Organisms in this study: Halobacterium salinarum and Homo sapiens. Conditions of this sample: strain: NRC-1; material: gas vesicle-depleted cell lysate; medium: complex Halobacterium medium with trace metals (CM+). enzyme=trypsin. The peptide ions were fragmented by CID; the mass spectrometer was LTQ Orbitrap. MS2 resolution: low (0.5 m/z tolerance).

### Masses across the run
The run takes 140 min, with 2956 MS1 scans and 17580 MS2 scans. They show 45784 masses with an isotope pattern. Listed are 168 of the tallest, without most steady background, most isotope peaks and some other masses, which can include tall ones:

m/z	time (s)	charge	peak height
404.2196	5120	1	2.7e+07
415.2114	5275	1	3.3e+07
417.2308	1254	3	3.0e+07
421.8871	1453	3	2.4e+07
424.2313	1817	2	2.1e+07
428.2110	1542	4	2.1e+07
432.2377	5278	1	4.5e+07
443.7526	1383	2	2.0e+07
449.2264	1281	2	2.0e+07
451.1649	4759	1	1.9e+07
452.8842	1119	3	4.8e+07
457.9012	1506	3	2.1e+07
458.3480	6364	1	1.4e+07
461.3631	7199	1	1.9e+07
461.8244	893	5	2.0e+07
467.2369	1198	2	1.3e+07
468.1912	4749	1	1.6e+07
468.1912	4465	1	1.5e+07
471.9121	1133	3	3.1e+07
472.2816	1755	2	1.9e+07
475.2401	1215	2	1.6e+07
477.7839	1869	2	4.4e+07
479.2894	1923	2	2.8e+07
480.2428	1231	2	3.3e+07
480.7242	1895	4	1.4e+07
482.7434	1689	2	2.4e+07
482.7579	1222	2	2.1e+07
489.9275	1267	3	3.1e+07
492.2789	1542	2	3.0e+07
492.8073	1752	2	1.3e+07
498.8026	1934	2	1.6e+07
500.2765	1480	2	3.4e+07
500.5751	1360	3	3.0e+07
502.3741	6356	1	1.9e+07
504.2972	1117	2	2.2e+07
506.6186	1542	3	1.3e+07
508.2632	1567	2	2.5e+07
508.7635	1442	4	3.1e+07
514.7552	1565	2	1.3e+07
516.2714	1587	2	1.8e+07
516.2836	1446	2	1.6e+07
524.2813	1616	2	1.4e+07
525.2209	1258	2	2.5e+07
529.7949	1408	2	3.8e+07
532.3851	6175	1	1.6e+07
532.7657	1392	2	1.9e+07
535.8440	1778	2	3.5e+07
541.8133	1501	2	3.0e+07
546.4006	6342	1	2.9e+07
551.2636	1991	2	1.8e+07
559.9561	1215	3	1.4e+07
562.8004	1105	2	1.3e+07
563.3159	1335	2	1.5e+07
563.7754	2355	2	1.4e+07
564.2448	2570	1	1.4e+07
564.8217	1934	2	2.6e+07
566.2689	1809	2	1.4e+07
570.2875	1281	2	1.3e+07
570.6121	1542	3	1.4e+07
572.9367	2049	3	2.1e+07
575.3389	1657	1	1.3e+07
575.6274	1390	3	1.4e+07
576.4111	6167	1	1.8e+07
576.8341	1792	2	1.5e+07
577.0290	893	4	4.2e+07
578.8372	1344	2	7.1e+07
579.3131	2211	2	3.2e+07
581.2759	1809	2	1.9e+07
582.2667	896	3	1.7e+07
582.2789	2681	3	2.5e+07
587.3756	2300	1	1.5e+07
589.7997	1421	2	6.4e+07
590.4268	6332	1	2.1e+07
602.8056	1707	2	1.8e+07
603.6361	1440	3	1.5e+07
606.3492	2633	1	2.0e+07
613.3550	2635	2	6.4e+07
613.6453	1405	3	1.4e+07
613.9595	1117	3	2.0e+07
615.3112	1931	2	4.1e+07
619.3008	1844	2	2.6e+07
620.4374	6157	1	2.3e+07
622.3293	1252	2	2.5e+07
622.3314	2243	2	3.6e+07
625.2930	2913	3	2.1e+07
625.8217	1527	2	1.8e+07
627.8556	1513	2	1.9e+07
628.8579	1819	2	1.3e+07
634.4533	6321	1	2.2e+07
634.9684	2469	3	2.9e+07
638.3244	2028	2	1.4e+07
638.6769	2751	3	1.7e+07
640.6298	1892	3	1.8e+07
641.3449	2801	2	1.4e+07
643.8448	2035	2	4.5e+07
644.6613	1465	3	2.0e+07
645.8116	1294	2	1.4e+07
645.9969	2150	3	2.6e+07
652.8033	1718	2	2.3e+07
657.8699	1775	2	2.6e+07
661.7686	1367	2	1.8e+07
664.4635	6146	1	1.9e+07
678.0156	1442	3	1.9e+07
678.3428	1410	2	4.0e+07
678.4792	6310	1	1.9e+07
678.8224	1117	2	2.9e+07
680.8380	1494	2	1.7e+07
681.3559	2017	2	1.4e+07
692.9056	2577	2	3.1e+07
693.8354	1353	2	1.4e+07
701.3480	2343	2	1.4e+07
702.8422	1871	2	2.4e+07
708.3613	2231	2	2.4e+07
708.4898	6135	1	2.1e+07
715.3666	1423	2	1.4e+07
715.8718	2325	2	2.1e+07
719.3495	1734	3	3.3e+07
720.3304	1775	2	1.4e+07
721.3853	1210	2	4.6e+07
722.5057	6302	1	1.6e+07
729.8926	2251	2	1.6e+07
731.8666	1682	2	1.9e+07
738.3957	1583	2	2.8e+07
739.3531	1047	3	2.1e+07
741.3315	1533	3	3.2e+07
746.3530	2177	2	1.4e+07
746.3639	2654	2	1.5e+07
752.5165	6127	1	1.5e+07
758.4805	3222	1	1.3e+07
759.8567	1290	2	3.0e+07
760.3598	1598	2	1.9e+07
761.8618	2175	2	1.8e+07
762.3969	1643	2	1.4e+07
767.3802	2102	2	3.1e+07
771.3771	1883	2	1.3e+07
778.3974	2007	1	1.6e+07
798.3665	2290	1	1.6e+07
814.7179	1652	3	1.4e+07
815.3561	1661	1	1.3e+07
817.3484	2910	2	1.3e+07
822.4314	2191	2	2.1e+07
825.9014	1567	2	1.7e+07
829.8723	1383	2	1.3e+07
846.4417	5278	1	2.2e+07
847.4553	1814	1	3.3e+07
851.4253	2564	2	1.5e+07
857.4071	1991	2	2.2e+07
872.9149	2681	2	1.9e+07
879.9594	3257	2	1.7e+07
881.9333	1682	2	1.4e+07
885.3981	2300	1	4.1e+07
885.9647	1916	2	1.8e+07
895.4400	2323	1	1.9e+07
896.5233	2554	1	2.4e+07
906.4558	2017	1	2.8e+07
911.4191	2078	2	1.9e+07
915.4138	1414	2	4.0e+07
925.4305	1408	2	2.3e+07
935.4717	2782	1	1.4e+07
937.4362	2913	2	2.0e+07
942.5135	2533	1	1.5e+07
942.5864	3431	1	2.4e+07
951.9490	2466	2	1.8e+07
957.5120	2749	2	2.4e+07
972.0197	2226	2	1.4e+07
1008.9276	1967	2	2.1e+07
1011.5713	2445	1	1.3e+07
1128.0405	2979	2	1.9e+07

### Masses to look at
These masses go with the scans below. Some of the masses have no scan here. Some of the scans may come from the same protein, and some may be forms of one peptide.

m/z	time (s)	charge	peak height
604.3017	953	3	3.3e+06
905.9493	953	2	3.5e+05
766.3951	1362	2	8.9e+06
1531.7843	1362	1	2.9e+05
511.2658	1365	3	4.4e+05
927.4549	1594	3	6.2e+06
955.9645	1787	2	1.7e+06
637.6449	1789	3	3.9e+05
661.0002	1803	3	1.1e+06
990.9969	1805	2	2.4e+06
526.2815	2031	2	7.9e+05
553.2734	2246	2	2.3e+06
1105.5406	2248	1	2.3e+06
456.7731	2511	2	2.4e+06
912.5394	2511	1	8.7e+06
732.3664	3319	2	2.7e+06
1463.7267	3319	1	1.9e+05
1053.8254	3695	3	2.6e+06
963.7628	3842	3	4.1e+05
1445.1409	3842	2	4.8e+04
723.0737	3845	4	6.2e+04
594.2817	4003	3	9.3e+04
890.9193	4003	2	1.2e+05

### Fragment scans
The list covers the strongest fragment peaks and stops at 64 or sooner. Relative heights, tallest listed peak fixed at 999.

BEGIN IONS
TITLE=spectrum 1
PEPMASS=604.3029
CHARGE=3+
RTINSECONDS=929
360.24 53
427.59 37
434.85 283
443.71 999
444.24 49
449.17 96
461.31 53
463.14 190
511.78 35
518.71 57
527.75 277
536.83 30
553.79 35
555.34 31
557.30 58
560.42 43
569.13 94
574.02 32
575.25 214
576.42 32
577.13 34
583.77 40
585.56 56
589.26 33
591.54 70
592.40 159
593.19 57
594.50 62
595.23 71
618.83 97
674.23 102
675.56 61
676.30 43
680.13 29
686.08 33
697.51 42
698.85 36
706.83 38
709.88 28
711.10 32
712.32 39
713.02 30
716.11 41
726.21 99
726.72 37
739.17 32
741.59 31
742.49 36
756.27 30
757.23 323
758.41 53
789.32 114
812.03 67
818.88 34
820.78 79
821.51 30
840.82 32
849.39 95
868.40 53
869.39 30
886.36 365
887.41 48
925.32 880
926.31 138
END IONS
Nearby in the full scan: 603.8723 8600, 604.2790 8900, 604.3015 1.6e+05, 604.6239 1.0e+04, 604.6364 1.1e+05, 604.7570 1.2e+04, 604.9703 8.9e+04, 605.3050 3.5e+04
Peak annotations: b8^2 (427.59), y8-H2O^2 (434.85), y8^2 (443.71), b9^2 (463.14), y10^2 (527.75), b11^2 (569.13), y5 (575.25), y5+i (576.42), b12^2 (618.83), y6 (674.23), b14^2 (726.21), y14^2 (756.27), b7 (757.23), b7+i (758.41), y7 (789.32), y15^2 (820.78), y16^2 (849.39), y8 (886.36), y8+i (887.41), b9 (925.32), b9+i (926.31)
Putative IDs:
1. IGEDKDVPAPDVNTGQR	near certain, 99%
From: NADP-specific glutamate dehydrogenase A1 (gdhA1, Q9HRM7)

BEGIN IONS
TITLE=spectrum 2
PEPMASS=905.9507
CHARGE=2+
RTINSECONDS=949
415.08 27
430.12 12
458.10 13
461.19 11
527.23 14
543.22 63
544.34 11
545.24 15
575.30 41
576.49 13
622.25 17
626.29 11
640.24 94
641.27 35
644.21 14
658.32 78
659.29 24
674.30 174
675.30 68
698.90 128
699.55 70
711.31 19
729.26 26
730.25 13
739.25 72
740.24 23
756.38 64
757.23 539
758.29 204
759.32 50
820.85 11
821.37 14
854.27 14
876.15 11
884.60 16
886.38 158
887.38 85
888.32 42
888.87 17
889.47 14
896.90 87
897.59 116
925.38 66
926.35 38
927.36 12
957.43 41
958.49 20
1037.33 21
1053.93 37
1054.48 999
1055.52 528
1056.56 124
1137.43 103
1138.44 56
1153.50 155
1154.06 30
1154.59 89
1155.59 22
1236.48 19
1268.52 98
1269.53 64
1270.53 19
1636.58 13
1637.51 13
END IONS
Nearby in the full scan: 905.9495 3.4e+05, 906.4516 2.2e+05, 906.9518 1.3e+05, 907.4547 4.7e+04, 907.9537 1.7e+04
The same neutral mass as scan 1, at another charge and at about the same time. Recurring here: scan 1's b7, b9, y5, y6, y8 and y14^2.
Peak annotations: b4 (415.08), y4 (461.19), b5 (543.22), b5+i (544.34), y5 (575.30), y5+i (576.49), b6-H2O (640.24), b6 (658.32), b6+i (659.29), y6 (674.30), y6+i (675.30), y13^2 (698.90), a7 (729.26), b7-H2O (739.25), y14^2 (756.38), b7 (757.23), b7+i (758.29), y8 (886.38), y8+i (887.38), p-H2O^2 (896.90), b9 (925.38), b9+i (926.35), y9 (957.43), y9+i (958.49), y10 (1054.48), y10+i (1055.52), b11 (1137.43), b11+i (1138.44), y11 (1153.50), y12 (1268.52), y12+i (1269.53)
Putative IDs:
1. IGEDKDVPAPDVNTGQR	near certain, 99%
From: NADP-specific glutamate dehydrogenase A1 (gdhA1, Q9HRM7)

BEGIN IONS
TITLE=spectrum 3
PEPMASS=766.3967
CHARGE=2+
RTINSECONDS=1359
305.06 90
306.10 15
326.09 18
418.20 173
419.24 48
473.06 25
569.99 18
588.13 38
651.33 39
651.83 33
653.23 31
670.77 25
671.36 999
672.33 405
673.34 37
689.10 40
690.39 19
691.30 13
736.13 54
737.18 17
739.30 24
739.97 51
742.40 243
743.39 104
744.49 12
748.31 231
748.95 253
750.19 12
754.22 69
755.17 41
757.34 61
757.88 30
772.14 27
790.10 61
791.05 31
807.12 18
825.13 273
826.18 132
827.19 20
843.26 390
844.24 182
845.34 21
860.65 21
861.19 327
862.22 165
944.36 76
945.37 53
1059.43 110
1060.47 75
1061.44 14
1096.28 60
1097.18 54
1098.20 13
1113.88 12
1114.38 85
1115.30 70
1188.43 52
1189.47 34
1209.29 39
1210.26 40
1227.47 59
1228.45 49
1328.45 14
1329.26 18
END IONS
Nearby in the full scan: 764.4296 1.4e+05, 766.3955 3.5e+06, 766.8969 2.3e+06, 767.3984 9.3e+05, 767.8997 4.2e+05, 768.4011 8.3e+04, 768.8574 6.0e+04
Peak annotations: y3 (305.06), b3-H2O (326.09), y4 (418.20), y4+i (419.24), b4 (473.06), b5 (588.13), y13^2 (651.33), y7-H2O (653.23), y7 (671.36), y7+i (672.33), b6 (689.10), y8 (742.40), y8+i (743.39), p-H2O^2 (757.34), b7-H2O (772.14), b7 (790.10), b7+i (791.05), y9 (843.26), y9+i (844.24), b8 (861.19), b8+i (862.22), y10 (944.36), y10+i (945.37), y11 (1059.43), y11+i (1060.47), b11-H2O (1096.28), b11 (1114.38), b11+i (1115.30), y12 (1188.43), y12+i (1189.47), b12 (1227.47), b12+i (1228.45), b13 (1328.45)
Putative IDs:
1. ETLEDTTAPGVITGK	near certain, 99%
From: NADP-specific glutamate dehydrogenase A1 (gdhA1, Q9HRM7)

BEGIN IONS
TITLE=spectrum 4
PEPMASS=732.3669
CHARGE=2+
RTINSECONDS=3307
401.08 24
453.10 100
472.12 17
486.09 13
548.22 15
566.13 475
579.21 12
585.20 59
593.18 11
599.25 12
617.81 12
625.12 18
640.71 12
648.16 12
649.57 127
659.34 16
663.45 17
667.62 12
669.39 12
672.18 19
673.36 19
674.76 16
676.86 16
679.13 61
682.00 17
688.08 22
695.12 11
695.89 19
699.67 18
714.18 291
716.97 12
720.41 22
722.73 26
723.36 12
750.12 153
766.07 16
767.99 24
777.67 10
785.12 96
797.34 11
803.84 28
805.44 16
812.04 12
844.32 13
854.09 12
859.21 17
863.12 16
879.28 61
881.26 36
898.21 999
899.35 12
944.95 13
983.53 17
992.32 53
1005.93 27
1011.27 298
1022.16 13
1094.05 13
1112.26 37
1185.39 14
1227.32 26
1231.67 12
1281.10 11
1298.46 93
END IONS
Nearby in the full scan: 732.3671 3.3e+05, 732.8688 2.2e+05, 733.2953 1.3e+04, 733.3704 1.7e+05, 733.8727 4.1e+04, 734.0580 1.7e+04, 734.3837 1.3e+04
Peak annotations: y4 (453.10), y5 (566.13), b5 (585.20), y6 (679.13), b6 (714.18), y7 (750.12), b7-NH3 (767.99), b7 (785.12), y8 (879.28), b8-NH3 (881.26), b8 (898.21), b8+i (899.35), y9 (992.32), b9 (1011.27), b10 (1112.26), b11 (1227.32), b12 (1298.46)
Putative IDs:
1. VNEELEAIITDAF	near certain, 99%
From: NADP-specific glutamate dehydrogenase A1 (gdhA1, Q9HRM7)

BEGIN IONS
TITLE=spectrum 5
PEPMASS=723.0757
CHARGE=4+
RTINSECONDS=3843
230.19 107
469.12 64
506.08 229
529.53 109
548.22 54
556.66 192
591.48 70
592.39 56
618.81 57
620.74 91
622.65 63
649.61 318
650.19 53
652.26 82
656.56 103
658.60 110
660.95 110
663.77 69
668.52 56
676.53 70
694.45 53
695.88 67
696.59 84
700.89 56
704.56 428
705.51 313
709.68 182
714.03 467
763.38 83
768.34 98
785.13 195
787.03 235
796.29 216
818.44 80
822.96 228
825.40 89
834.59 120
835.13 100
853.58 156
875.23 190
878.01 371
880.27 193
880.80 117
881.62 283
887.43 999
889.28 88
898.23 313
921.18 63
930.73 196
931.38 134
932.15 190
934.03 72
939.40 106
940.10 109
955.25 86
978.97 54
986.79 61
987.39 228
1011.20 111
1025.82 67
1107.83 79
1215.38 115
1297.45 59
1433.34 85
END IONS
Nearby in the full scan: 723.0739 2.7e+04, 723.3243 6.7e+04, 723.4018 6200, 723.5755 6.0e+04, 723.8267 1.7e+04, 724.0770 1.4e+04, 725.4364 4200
Against scan 4, this peptide measures about 1425.55 Da heavier. The peaks in common include scan 4's b6, b7, b8 and b9.
Peak annotations: y2 (230.19), b12^2 (649.61), b6 (714.03), b7 (785.13), y15^2 (796.29), b8-H2O or y17-H2O^2 (880.27), b16^2 (881.62), y17^2 (889.28), b8 (898.23), y18-H2O^2 (930.73), b17^2 (932.15), y18^2 (940.10), y19-H2O^2 (987.39), b9 (1011.20)
Putative IDs:
1. VNEELEAIITDAFDAMTDAHEDAGTPN	very likely, 90%
From: NADP-specific glutamate dehydrogenase A1 (gdhA1, Q9HRM7)

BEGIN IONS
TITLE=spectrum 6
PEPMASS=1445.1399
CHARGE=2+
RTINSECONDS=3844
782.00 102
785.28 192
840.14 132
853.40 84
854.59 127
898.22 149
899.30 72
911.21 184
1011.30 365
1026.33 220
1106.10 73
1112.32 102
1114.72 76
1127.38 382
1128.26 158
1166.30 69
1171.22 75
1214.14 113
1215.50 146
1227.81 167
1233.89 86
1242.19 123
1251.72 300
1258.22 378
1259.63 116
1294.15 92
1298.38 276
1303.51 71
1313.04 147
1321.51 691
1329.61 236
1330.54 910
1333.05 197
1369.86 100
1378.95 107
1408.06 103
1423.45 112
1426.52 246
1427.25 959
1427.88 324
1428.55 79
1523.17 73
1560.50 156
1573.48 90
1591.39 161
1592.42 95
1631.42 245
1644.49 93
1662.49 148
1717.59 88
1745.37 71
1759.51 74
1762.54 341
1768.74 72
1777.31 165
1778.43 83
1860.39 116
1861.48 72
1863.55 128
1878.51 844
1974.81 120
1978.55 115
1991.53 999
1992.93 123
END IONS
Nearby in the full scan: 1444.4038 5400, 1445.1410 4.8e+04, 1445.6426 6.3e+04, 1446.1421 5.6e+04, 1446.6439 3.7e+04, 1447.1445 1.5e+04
Same neutral mass as scan 5, in a different charge state and at about the same time. Recurring here: that scan's b7, b8 and b9.
Peak annotations: b7 (785.28), y8 (840.14), b8 (898.22), b8+i (899.30), y9 (911.21), b9 (1011.30), y10 (1026.33), b10 (1112.32), y11 (1127.38), y11+i (1128.26), b23^2 (1251.72), y12 (1258.22), b12 (1298.38), b25^2 (1330.54), b26^2 (1378.95), b13-NH3 (1428.55), b14 (1560.50), y15-H2O (1573.48), y15 (1591.39), y15+i (1592.42), b15 (1631.42), y16-H2O (1644.49), y16 (1662.49), b16-NH3 (1745.37), y17-H2O (1759.51), b16 (1762.54), y17 (1777.31), y17+i (1778.43), b17 (1863.55), y18 (1878.51), b18 (1978.55), y19 (1991.53)
Putative IDs:
1. VNEELEAIITDAFDAMTDAHEDAGTPN	near certain, 99%
From: NADP-specific glutamate dehydrogenase A1 (gdhA1, Q9HRM7)

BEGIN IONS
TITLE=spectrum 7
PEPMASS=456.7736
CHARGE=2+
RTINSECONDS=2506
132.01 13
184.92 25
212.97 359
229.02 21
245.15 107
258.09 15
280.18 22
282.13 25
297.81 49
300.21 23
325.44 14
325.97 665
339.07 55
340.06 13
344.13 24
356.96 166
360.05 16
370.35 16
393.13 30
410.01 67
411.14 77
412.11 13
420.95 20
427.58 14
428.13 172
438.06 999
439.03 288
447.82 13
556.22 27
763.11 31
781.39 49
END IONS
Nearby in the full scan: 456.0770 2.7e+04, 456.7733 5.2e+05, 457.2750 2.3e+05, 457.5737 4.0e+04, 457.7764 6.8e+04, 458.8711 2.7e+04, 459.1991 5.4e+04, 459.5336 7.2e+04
Peak annotations: y1 (132.01), y2 (245.15), b3 (258.09), b4-H2O (339.07), b4 (356.96), a5 (428.13), y5 (556.22), b8 (781.39)
Putative IDs:
1. GVTVVPDIL	near certain, 99%
From: NADP-specific glutamate dehydrogenase A1 (gdhA1, Q9HRM7)

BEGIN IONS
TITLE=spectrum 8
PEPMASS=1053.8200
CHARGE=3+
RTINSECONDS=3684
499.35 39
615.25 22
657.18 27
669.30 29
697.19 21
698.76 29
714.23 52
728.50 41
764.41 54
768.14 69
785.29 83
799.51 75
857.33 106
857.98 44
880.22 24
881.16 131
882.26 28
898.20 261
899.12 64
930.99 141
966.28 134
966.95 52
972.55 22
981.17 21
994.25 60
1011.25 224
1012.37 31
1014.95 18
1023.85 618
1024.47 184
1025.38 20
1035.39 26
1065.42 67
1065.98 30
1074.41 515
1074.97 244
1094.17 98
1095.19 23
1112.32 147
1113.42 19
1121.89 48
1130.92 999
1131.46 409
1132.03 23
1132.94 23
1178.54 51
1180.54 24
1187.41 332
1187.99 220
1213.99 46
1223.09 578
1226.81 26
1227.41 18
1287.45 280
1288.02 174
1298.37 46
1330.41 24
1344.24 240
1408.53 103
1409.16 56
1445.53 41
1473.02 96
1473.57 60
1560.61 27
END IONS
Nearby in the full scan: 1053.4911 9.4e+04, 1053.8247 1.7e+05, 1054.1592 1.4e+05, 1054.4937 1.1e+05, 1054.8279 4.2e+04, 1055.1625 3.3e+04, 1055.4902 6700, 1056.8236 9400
Peak annotations: y6 (657.18), b6-NH3 (697.19), y13^2 (698.76), b6 (714.23), y14^2 (764.41), b7-NH3 (768.14), b7 (785.29), y16^2 (857.33), b8-H2O (880.22), b8-NH3 (881.16), b8-NH3+i (882.26), b8 (898.20), b8+i (899.12), y17^2 (930.99), y18^2 (966.28), b9-NH3 (994.25), b9 (1011.25), b9+i (1012.37), y19^2 (1023.85), y20^2 (1074.41), b20^2 or b10-H2O (1094.17), b10 (1112.32), b10+i (1113.42), y21^2 (1130.92), y11 (1180.54), y22^2 (1187.41), y23^2 (1223.09), b11 (1227.41), y24^2 (1287.45), b12 (1298.37), b25^2 (1330.41), y25^2 (1344.24), y26^2 (1408.53), b13 (1445.53), y27^2 (1473.02), b14 (1560.61)
Putative IDs:
1. VNEELEAIITDAFDAMTDAHEDAGTPNLR at M+1	very likely, 85%
From: NADP-specific glutamate dehydrogenase A1 (gdhA1, Q9HRM7)

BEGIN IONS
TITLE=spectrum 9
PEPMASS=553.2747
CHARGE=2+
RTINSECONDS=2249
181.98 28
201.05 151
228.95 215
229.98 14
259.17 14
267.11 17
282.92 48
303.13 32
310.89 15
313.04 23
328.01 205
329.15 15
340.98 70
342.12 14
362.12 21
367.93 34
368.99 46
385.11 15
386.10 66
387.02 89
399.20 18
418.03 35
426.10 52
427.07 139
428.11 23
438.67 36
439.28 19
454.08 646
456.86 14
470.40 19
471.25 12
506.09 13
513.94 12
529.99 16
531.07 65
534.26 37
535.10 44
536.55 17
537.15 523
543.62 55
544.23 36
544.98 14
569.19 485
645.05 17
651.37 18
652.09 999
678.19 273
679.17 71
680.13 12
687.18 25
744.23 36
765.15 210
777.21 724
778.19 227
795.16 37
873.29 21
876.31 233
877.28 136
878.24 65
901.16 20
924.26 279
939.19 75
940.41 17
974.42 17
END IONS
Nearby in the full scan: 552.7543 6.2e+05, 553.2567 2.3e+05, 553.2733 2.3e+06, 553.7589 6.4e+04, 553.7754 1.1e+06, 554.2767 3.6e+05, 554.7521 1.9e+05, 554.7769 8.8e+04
Peak annotations: y1 (181.98), a4 (313.04), b4 (340.98), a5 (426.10), b5 (454.08), y4 (537.15), p-H2O^2 (544.23), b6 (569.19), y5 (652.09), y6 (765.15), b8-H2O (777.21), b8-H2O+i (778.19), b8 (795.16), b9 (924.26)
Putative IDs:
1. GGIILDPEEY	near certain, 99%
From: NADP-specific glutamate dehydrogenase A1 (gdhA1, Q9HRM7)

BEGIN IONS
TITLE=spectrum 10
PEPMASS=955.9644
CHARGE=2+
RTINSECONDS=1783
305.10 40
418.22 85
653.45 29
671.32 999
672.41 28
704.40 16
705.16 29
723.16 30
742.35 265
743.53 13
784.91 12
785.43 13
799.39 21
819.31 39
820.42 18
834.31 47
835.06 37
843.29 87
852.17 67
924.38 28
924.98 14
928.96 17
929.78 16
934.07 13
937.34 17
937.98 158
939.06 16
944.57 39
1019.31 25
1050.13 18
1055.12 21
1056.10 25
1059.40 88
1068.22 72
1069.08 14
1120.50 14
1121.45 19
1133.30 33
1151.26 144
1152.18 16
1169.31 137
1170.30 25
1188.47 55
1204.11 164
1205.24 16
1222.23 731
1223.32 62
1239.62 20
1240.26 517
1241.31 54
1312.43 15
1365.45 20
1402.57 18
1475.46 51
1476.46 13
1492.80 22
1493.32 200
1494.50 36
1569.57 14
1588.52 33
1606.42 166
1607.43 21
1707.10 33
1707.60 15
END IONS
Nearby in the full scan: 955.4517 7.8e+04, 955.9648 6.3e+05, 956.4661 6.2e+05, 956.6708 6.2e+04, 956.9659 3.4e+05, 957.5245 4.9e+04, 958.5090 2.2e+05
Compared with scan 3, this peptide measures about 379.14 Da heavier. Shared peaks include scan 3's y3, y4, y7, y8, y9, y10, y11 and y12. Shifted by that mass: that scan's b4 to 852.17 (b7 here), b6 to 1068.22 (b9 here), b7 to 1169.31 (b10 here), b8 to 1240.26 (b11 here), b11 to 1493.32 (b14 here).
Peak annotations: y3 (305.10), y4 (418.22), y7 (671.32), y7+i (672.41), b6-H2O (705.16), b6 (723.16), y8 (742.35), y8+i (743.53), b7-H2O (834.31), y9 (843.29), b7 (852.17), y10 (944.57), y11 (1059.40), b9 (1068.22), b9+i (1069.08), b10-H2O (1151.26), b10-H2O+i (1152.18), b10 (1169.31), y12 (1188.47), b11-H2O (1222.23), b11-H2O+i (1223.32), b11 (1240.26), b11+i (1241.31), b14-H2O (1475.46), b14-H2O+i (1476.46), b14 (1493.32), b14+i (1494.50), b15-H2O (1588.52), b15 (1606.42), b15+i (1607.43), b16 (1707.60)
Putative IDs:
1. DTYETLEDTTAPGVITGK	near certain, 99%
From: NADP-specific glutamate dehydrogenase A1 (gdhA1, Q9HRM7)

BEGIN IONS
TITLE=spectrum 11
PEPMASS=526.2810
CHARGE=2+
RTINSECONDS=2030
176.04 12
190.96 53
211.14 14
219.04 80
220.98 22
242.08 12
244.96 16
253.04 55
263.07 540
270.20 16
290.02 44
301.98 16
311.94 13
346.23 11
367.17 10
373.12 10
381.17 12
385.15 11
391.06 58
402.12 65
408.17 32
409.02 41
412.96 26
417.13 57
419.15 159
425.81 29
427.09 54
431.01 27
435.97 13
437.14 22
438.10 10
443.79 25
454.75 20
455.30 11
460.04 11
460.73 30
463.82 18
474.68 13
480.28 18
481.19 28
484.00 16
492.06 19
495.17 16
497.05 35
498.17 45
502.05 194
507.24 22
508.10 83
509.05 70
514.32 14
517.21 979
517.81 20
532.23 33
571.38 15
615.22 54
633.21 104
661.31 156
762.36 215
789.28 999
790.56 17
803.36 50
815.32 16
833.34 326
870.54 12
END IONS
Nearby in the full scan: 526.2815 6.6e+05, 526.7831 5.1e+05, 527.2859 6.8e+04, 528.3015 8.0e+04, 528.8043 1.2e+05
Peak annotations: a2 (190.96), b2 (219.04), y2 (263.07), b3 (290.02), b4 (391.06), y3-NH3 (402.12), y7^2 (417.13), y3 (419.15), b5-H2O (502.05), p-H2O^2 (517.21), y4 (532.23), b6-H2O (615.22), b6 (633.21), y5 (661.31), y6 (762.36), b7 (789.28), y7 (833.34)
Putative IDs:
1. AFATELRPF	near certain, 99%
From: NADP-specific glutamate dehydrogenase A1 (gdhA1, Q9HRM7)

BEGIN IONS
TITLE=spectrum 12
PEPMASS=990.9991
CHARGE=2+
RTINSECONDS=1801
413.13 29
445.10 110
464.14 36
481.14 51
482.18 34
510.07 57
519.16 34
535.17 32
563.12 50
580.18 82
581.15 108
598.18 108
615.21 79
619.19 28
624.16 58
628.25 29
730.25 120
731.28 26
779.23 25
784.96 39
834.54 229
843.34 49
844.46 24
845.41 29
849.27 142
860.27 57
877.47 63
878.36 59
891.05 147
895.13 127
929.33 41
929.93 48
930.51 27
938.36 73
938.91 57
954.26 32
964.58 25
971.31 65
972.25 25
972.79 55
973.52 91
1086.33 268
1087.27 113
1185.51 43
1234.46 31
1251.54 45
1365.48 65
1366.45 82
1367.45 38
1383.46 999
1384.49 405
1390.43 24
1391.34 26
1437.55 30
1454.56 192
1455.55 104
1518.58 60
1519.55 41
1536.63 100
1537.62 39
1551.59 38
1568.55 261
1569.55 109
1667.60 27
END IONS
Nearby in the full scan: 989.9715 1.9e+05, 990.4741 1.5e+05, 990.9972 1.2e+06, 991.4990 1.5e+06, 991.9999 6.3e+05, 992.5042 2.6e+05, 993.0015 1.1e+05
Peak annotations: b4 (413.13), y4 (445.10), b5-NH3 (510.07), b6-H2O (580.18), b6-NH3 (581.15), b6 (598.18), y6 (615.21), y7 (730.25), y7+i (731.28), b8-NH3 (779.23), y15^2 (784.96), y16^2 (834.54), y8 (843.34), y8+i (844.46), b9-H2O (877.47), y17^2 (891.05), b17^2 (895.13), y9-NH3 (954.26), y9 (971.31), y9+i (972.25), y10 (1086.33), y10+i (1087.27), y11 (1185.51), b12-NH3 (1234.46), b12 (1251.54), y13-H2O (1365.48), y13-NH3 or b13 (1366.45), y13 (1383.46), y13+i (1384.49), y14 (1454.56), y14+i (1455.55), b15-H2O (1518.58), b15-H2O+i (1519.55), b15 (1536.63), b15+i (1537.62), y15-NH3 (1551.59), y15 (1568.55), y15+i (1569.55), y16 (1667.60)
Putative IDs:
1. VTIVNAPTVDQLDAVHDSS	near certain, 99%
From: Uncharacterized protein (VNG_2539H, Q9HMH4)

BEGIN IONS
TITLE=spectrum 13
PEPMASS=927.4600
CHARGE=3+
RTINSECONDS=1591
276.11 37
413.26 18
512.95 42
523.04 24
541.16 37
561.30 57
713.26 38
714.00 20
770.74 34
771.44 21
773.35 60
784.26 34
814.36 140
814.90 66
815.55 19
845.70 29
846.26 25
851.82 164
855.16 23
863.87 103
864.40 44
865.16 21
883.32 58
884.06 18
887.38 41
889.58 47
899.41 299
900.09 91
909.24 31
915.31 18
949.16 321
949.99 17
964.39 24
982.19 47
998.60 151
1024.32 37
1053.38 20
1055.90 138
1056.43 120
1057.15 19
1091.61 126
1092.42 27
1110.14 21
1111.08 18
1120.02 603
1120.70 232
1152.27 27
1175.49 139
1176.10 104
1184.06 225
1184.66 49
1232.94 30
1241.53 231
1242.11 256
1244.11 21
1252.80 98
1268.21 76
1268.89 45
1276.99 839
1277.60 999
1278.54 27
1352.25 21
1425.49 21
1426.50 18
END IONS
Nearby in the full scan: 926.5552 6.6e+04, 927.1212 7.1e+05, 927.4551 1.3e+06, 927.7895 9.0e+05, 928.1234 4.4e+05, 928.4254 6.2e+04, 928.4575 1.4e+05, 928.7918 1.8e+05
Peak annotations: y2 (276.11), b4 (413.26), y9^2 (512.95), b5 (541.16), y5 (561.30), y14^2 (713.26), y15^2 (770.74), y7 (773.35), y16^2 (814.36), y26^3 (851.82), y17^2 (863.87), b9 (883.32), y8 (887.38), y27^3 (889.58), y18^2 (899.41), y19^2 (949.16), b10-H2O (964.39), y20^2 (998.60), y9 (1024.32), y21^2 (1055.90), y22^2 (1091.61), b23^2 (1110.14), y23^2 (1120.02), y24-NH3^2 or y24-H2O^2 (1175.49), y24^2 (1184.06), y25^2 (1241.53), b26^2 (1252.80), y26-H2O^2 (1268.21), y26^2 (1276.99), y14 (1425.49), y14+i (1426.50)
Putative IDs:
1. LIADQGADVVAVSDSSGAVHNPDGLDTR at M+1	near certain, 99%
From: NADP-specific glutamate dehydrogenase A1 (gdhA1, Q9HRM7)

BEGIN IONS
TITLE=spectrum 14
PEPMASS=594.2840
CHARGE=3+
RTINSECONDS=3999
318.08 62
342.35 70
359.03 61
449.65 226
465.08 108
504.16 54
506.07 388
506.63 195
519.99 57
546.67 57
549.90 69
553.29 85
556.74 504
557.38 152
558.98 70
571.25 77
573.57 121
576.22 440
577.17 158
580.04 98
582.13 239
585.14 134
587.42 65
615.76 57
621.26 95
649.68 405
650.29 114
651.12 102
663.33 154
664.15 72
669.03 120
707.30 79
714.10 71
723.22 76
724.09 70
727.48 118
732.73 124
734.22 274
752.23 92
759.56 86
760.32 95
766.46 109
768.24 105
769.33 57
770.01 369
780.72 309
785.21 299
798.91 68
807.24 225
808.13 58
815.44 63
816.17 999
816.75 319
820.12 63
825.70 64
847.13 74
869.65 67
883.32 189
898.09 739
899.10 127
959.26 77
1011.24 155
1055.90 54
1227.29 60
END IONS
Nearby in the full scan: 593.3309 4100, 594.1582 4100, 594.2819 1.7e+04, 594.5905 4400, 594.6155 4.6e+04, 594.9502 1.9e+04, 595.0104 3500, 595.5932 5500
Against scan 4, the neutral mass is about 317.11 Da heavier. Recurring here: scan 4's b5, b6, b7, b8, b9 and b11. Shifted by that mass: that scan's y4 to 770.01 (y7 here), y5 to 883.32 (y8 here).
Peak annotations: b8^2 (449.65), y4-H2O (465.08), b9^2 (506.07), b10^2 (556.74), b5 (585.14), b12^2 (649.68), y6 (669.03), b6 (714.10), b13^2 (723.22), y7-H2O (752.23), b7-NH3 (768.24), b7-NH3+i (769.33), y7 (770.01), b14^2 (780.72), b7 (785.21), b15-H2O^2 (807.24), b15^2 (816.17), y8 (883.32), b8 (898.09), b8+i (899.10), b9 (1011.24), b11 (1227.29)
Putative IDs:
1. VNEELEAIITDAFDAM	very likely, 90%
From: NADP-specific glutamate dehydrogenase A1 (gdhA1, Q9HRM7)

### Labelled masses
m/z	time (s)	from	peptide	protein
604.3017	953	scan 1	IGEDKDVPAPDVNTGQR	gdhA1
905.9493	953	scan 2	IGEDKDVPAPDVNTGQR	gdhA1
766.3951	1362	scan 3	ETLEDTTAPGVITGK	gdhA1
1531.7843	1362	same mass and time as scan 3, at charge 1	ETLEDTTAPGVITGK	gdhA1
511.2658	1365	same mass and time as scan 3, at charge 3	ETLEDTTAPGVITGK	gdhA1
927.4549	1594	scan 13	LIADQGADVVAVSDSSGAVHNPDGLDTR at M+1	gdhA1
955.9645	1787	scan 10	DTYETLEDTTAPGVITGK	gdhA1
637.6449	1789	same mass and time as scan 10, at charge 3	DTYETLEDTTAPGVITGK	gdhA1
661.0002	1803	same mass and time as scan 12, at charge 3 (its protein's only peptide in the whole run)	VTIVNAPTVDQLDAVHDSS	Uncharacterized protein (Q9HMH4) (rests on one peptide)
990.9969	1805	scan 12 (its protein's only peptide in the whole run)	VTIVNAPTVDQLDAVHDSS	Uncharacterized protein (Q9HMH4) (rests on one peptide)
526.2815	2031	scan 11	AFATELRPF	gdhA1
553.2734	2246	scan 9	GGIILDPEEY	gdhA1
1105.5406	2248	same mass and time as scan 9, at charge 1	GGIILDPEEY	gdhA1
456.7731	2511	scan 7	GVTVVPDIL	gdhA1
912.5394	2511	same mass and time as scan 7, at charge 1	GVTVVPDIL	gdhA1
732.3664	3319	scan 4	VNEELEAIITDAF	gdhA1
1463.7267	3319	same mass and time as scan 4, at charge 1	VNEELEAIITDAF	gdhA1
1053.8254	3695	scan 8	VNEELEAIITDAFDAMTDAHEDAGTPNLR at M+1	gdhA1
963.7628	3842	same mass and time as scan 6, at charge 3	VNEELEAIITDAFDAMTDAHEDAGTPN	gdhA1
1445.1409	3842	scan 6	VNEELEAIITDAFDAMTDAHEDAGTPN	gdhA1
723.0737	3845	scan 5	VNEELEAIITDAFDAMTDAHEDAGTPN	gdhA1
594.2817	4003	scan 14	VNEELEAIITDAFDAM	gdhA1
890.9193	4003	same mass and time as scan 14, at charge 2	VNEELEAIITDAFDAM	gdhA1

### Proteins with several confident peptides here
- Scans 1, 2, 3, 4, 5, 6, 7, 8, 9, 10, 11, 13 and 14: 11 peptides of NADP-specific glutamate dehydrogenase A1 (gdhA1, Q9HRM7). These scans cover residues 106-115, 126-151, 158-175, 228-255, 332-340 and 367-395 of its 417 residues.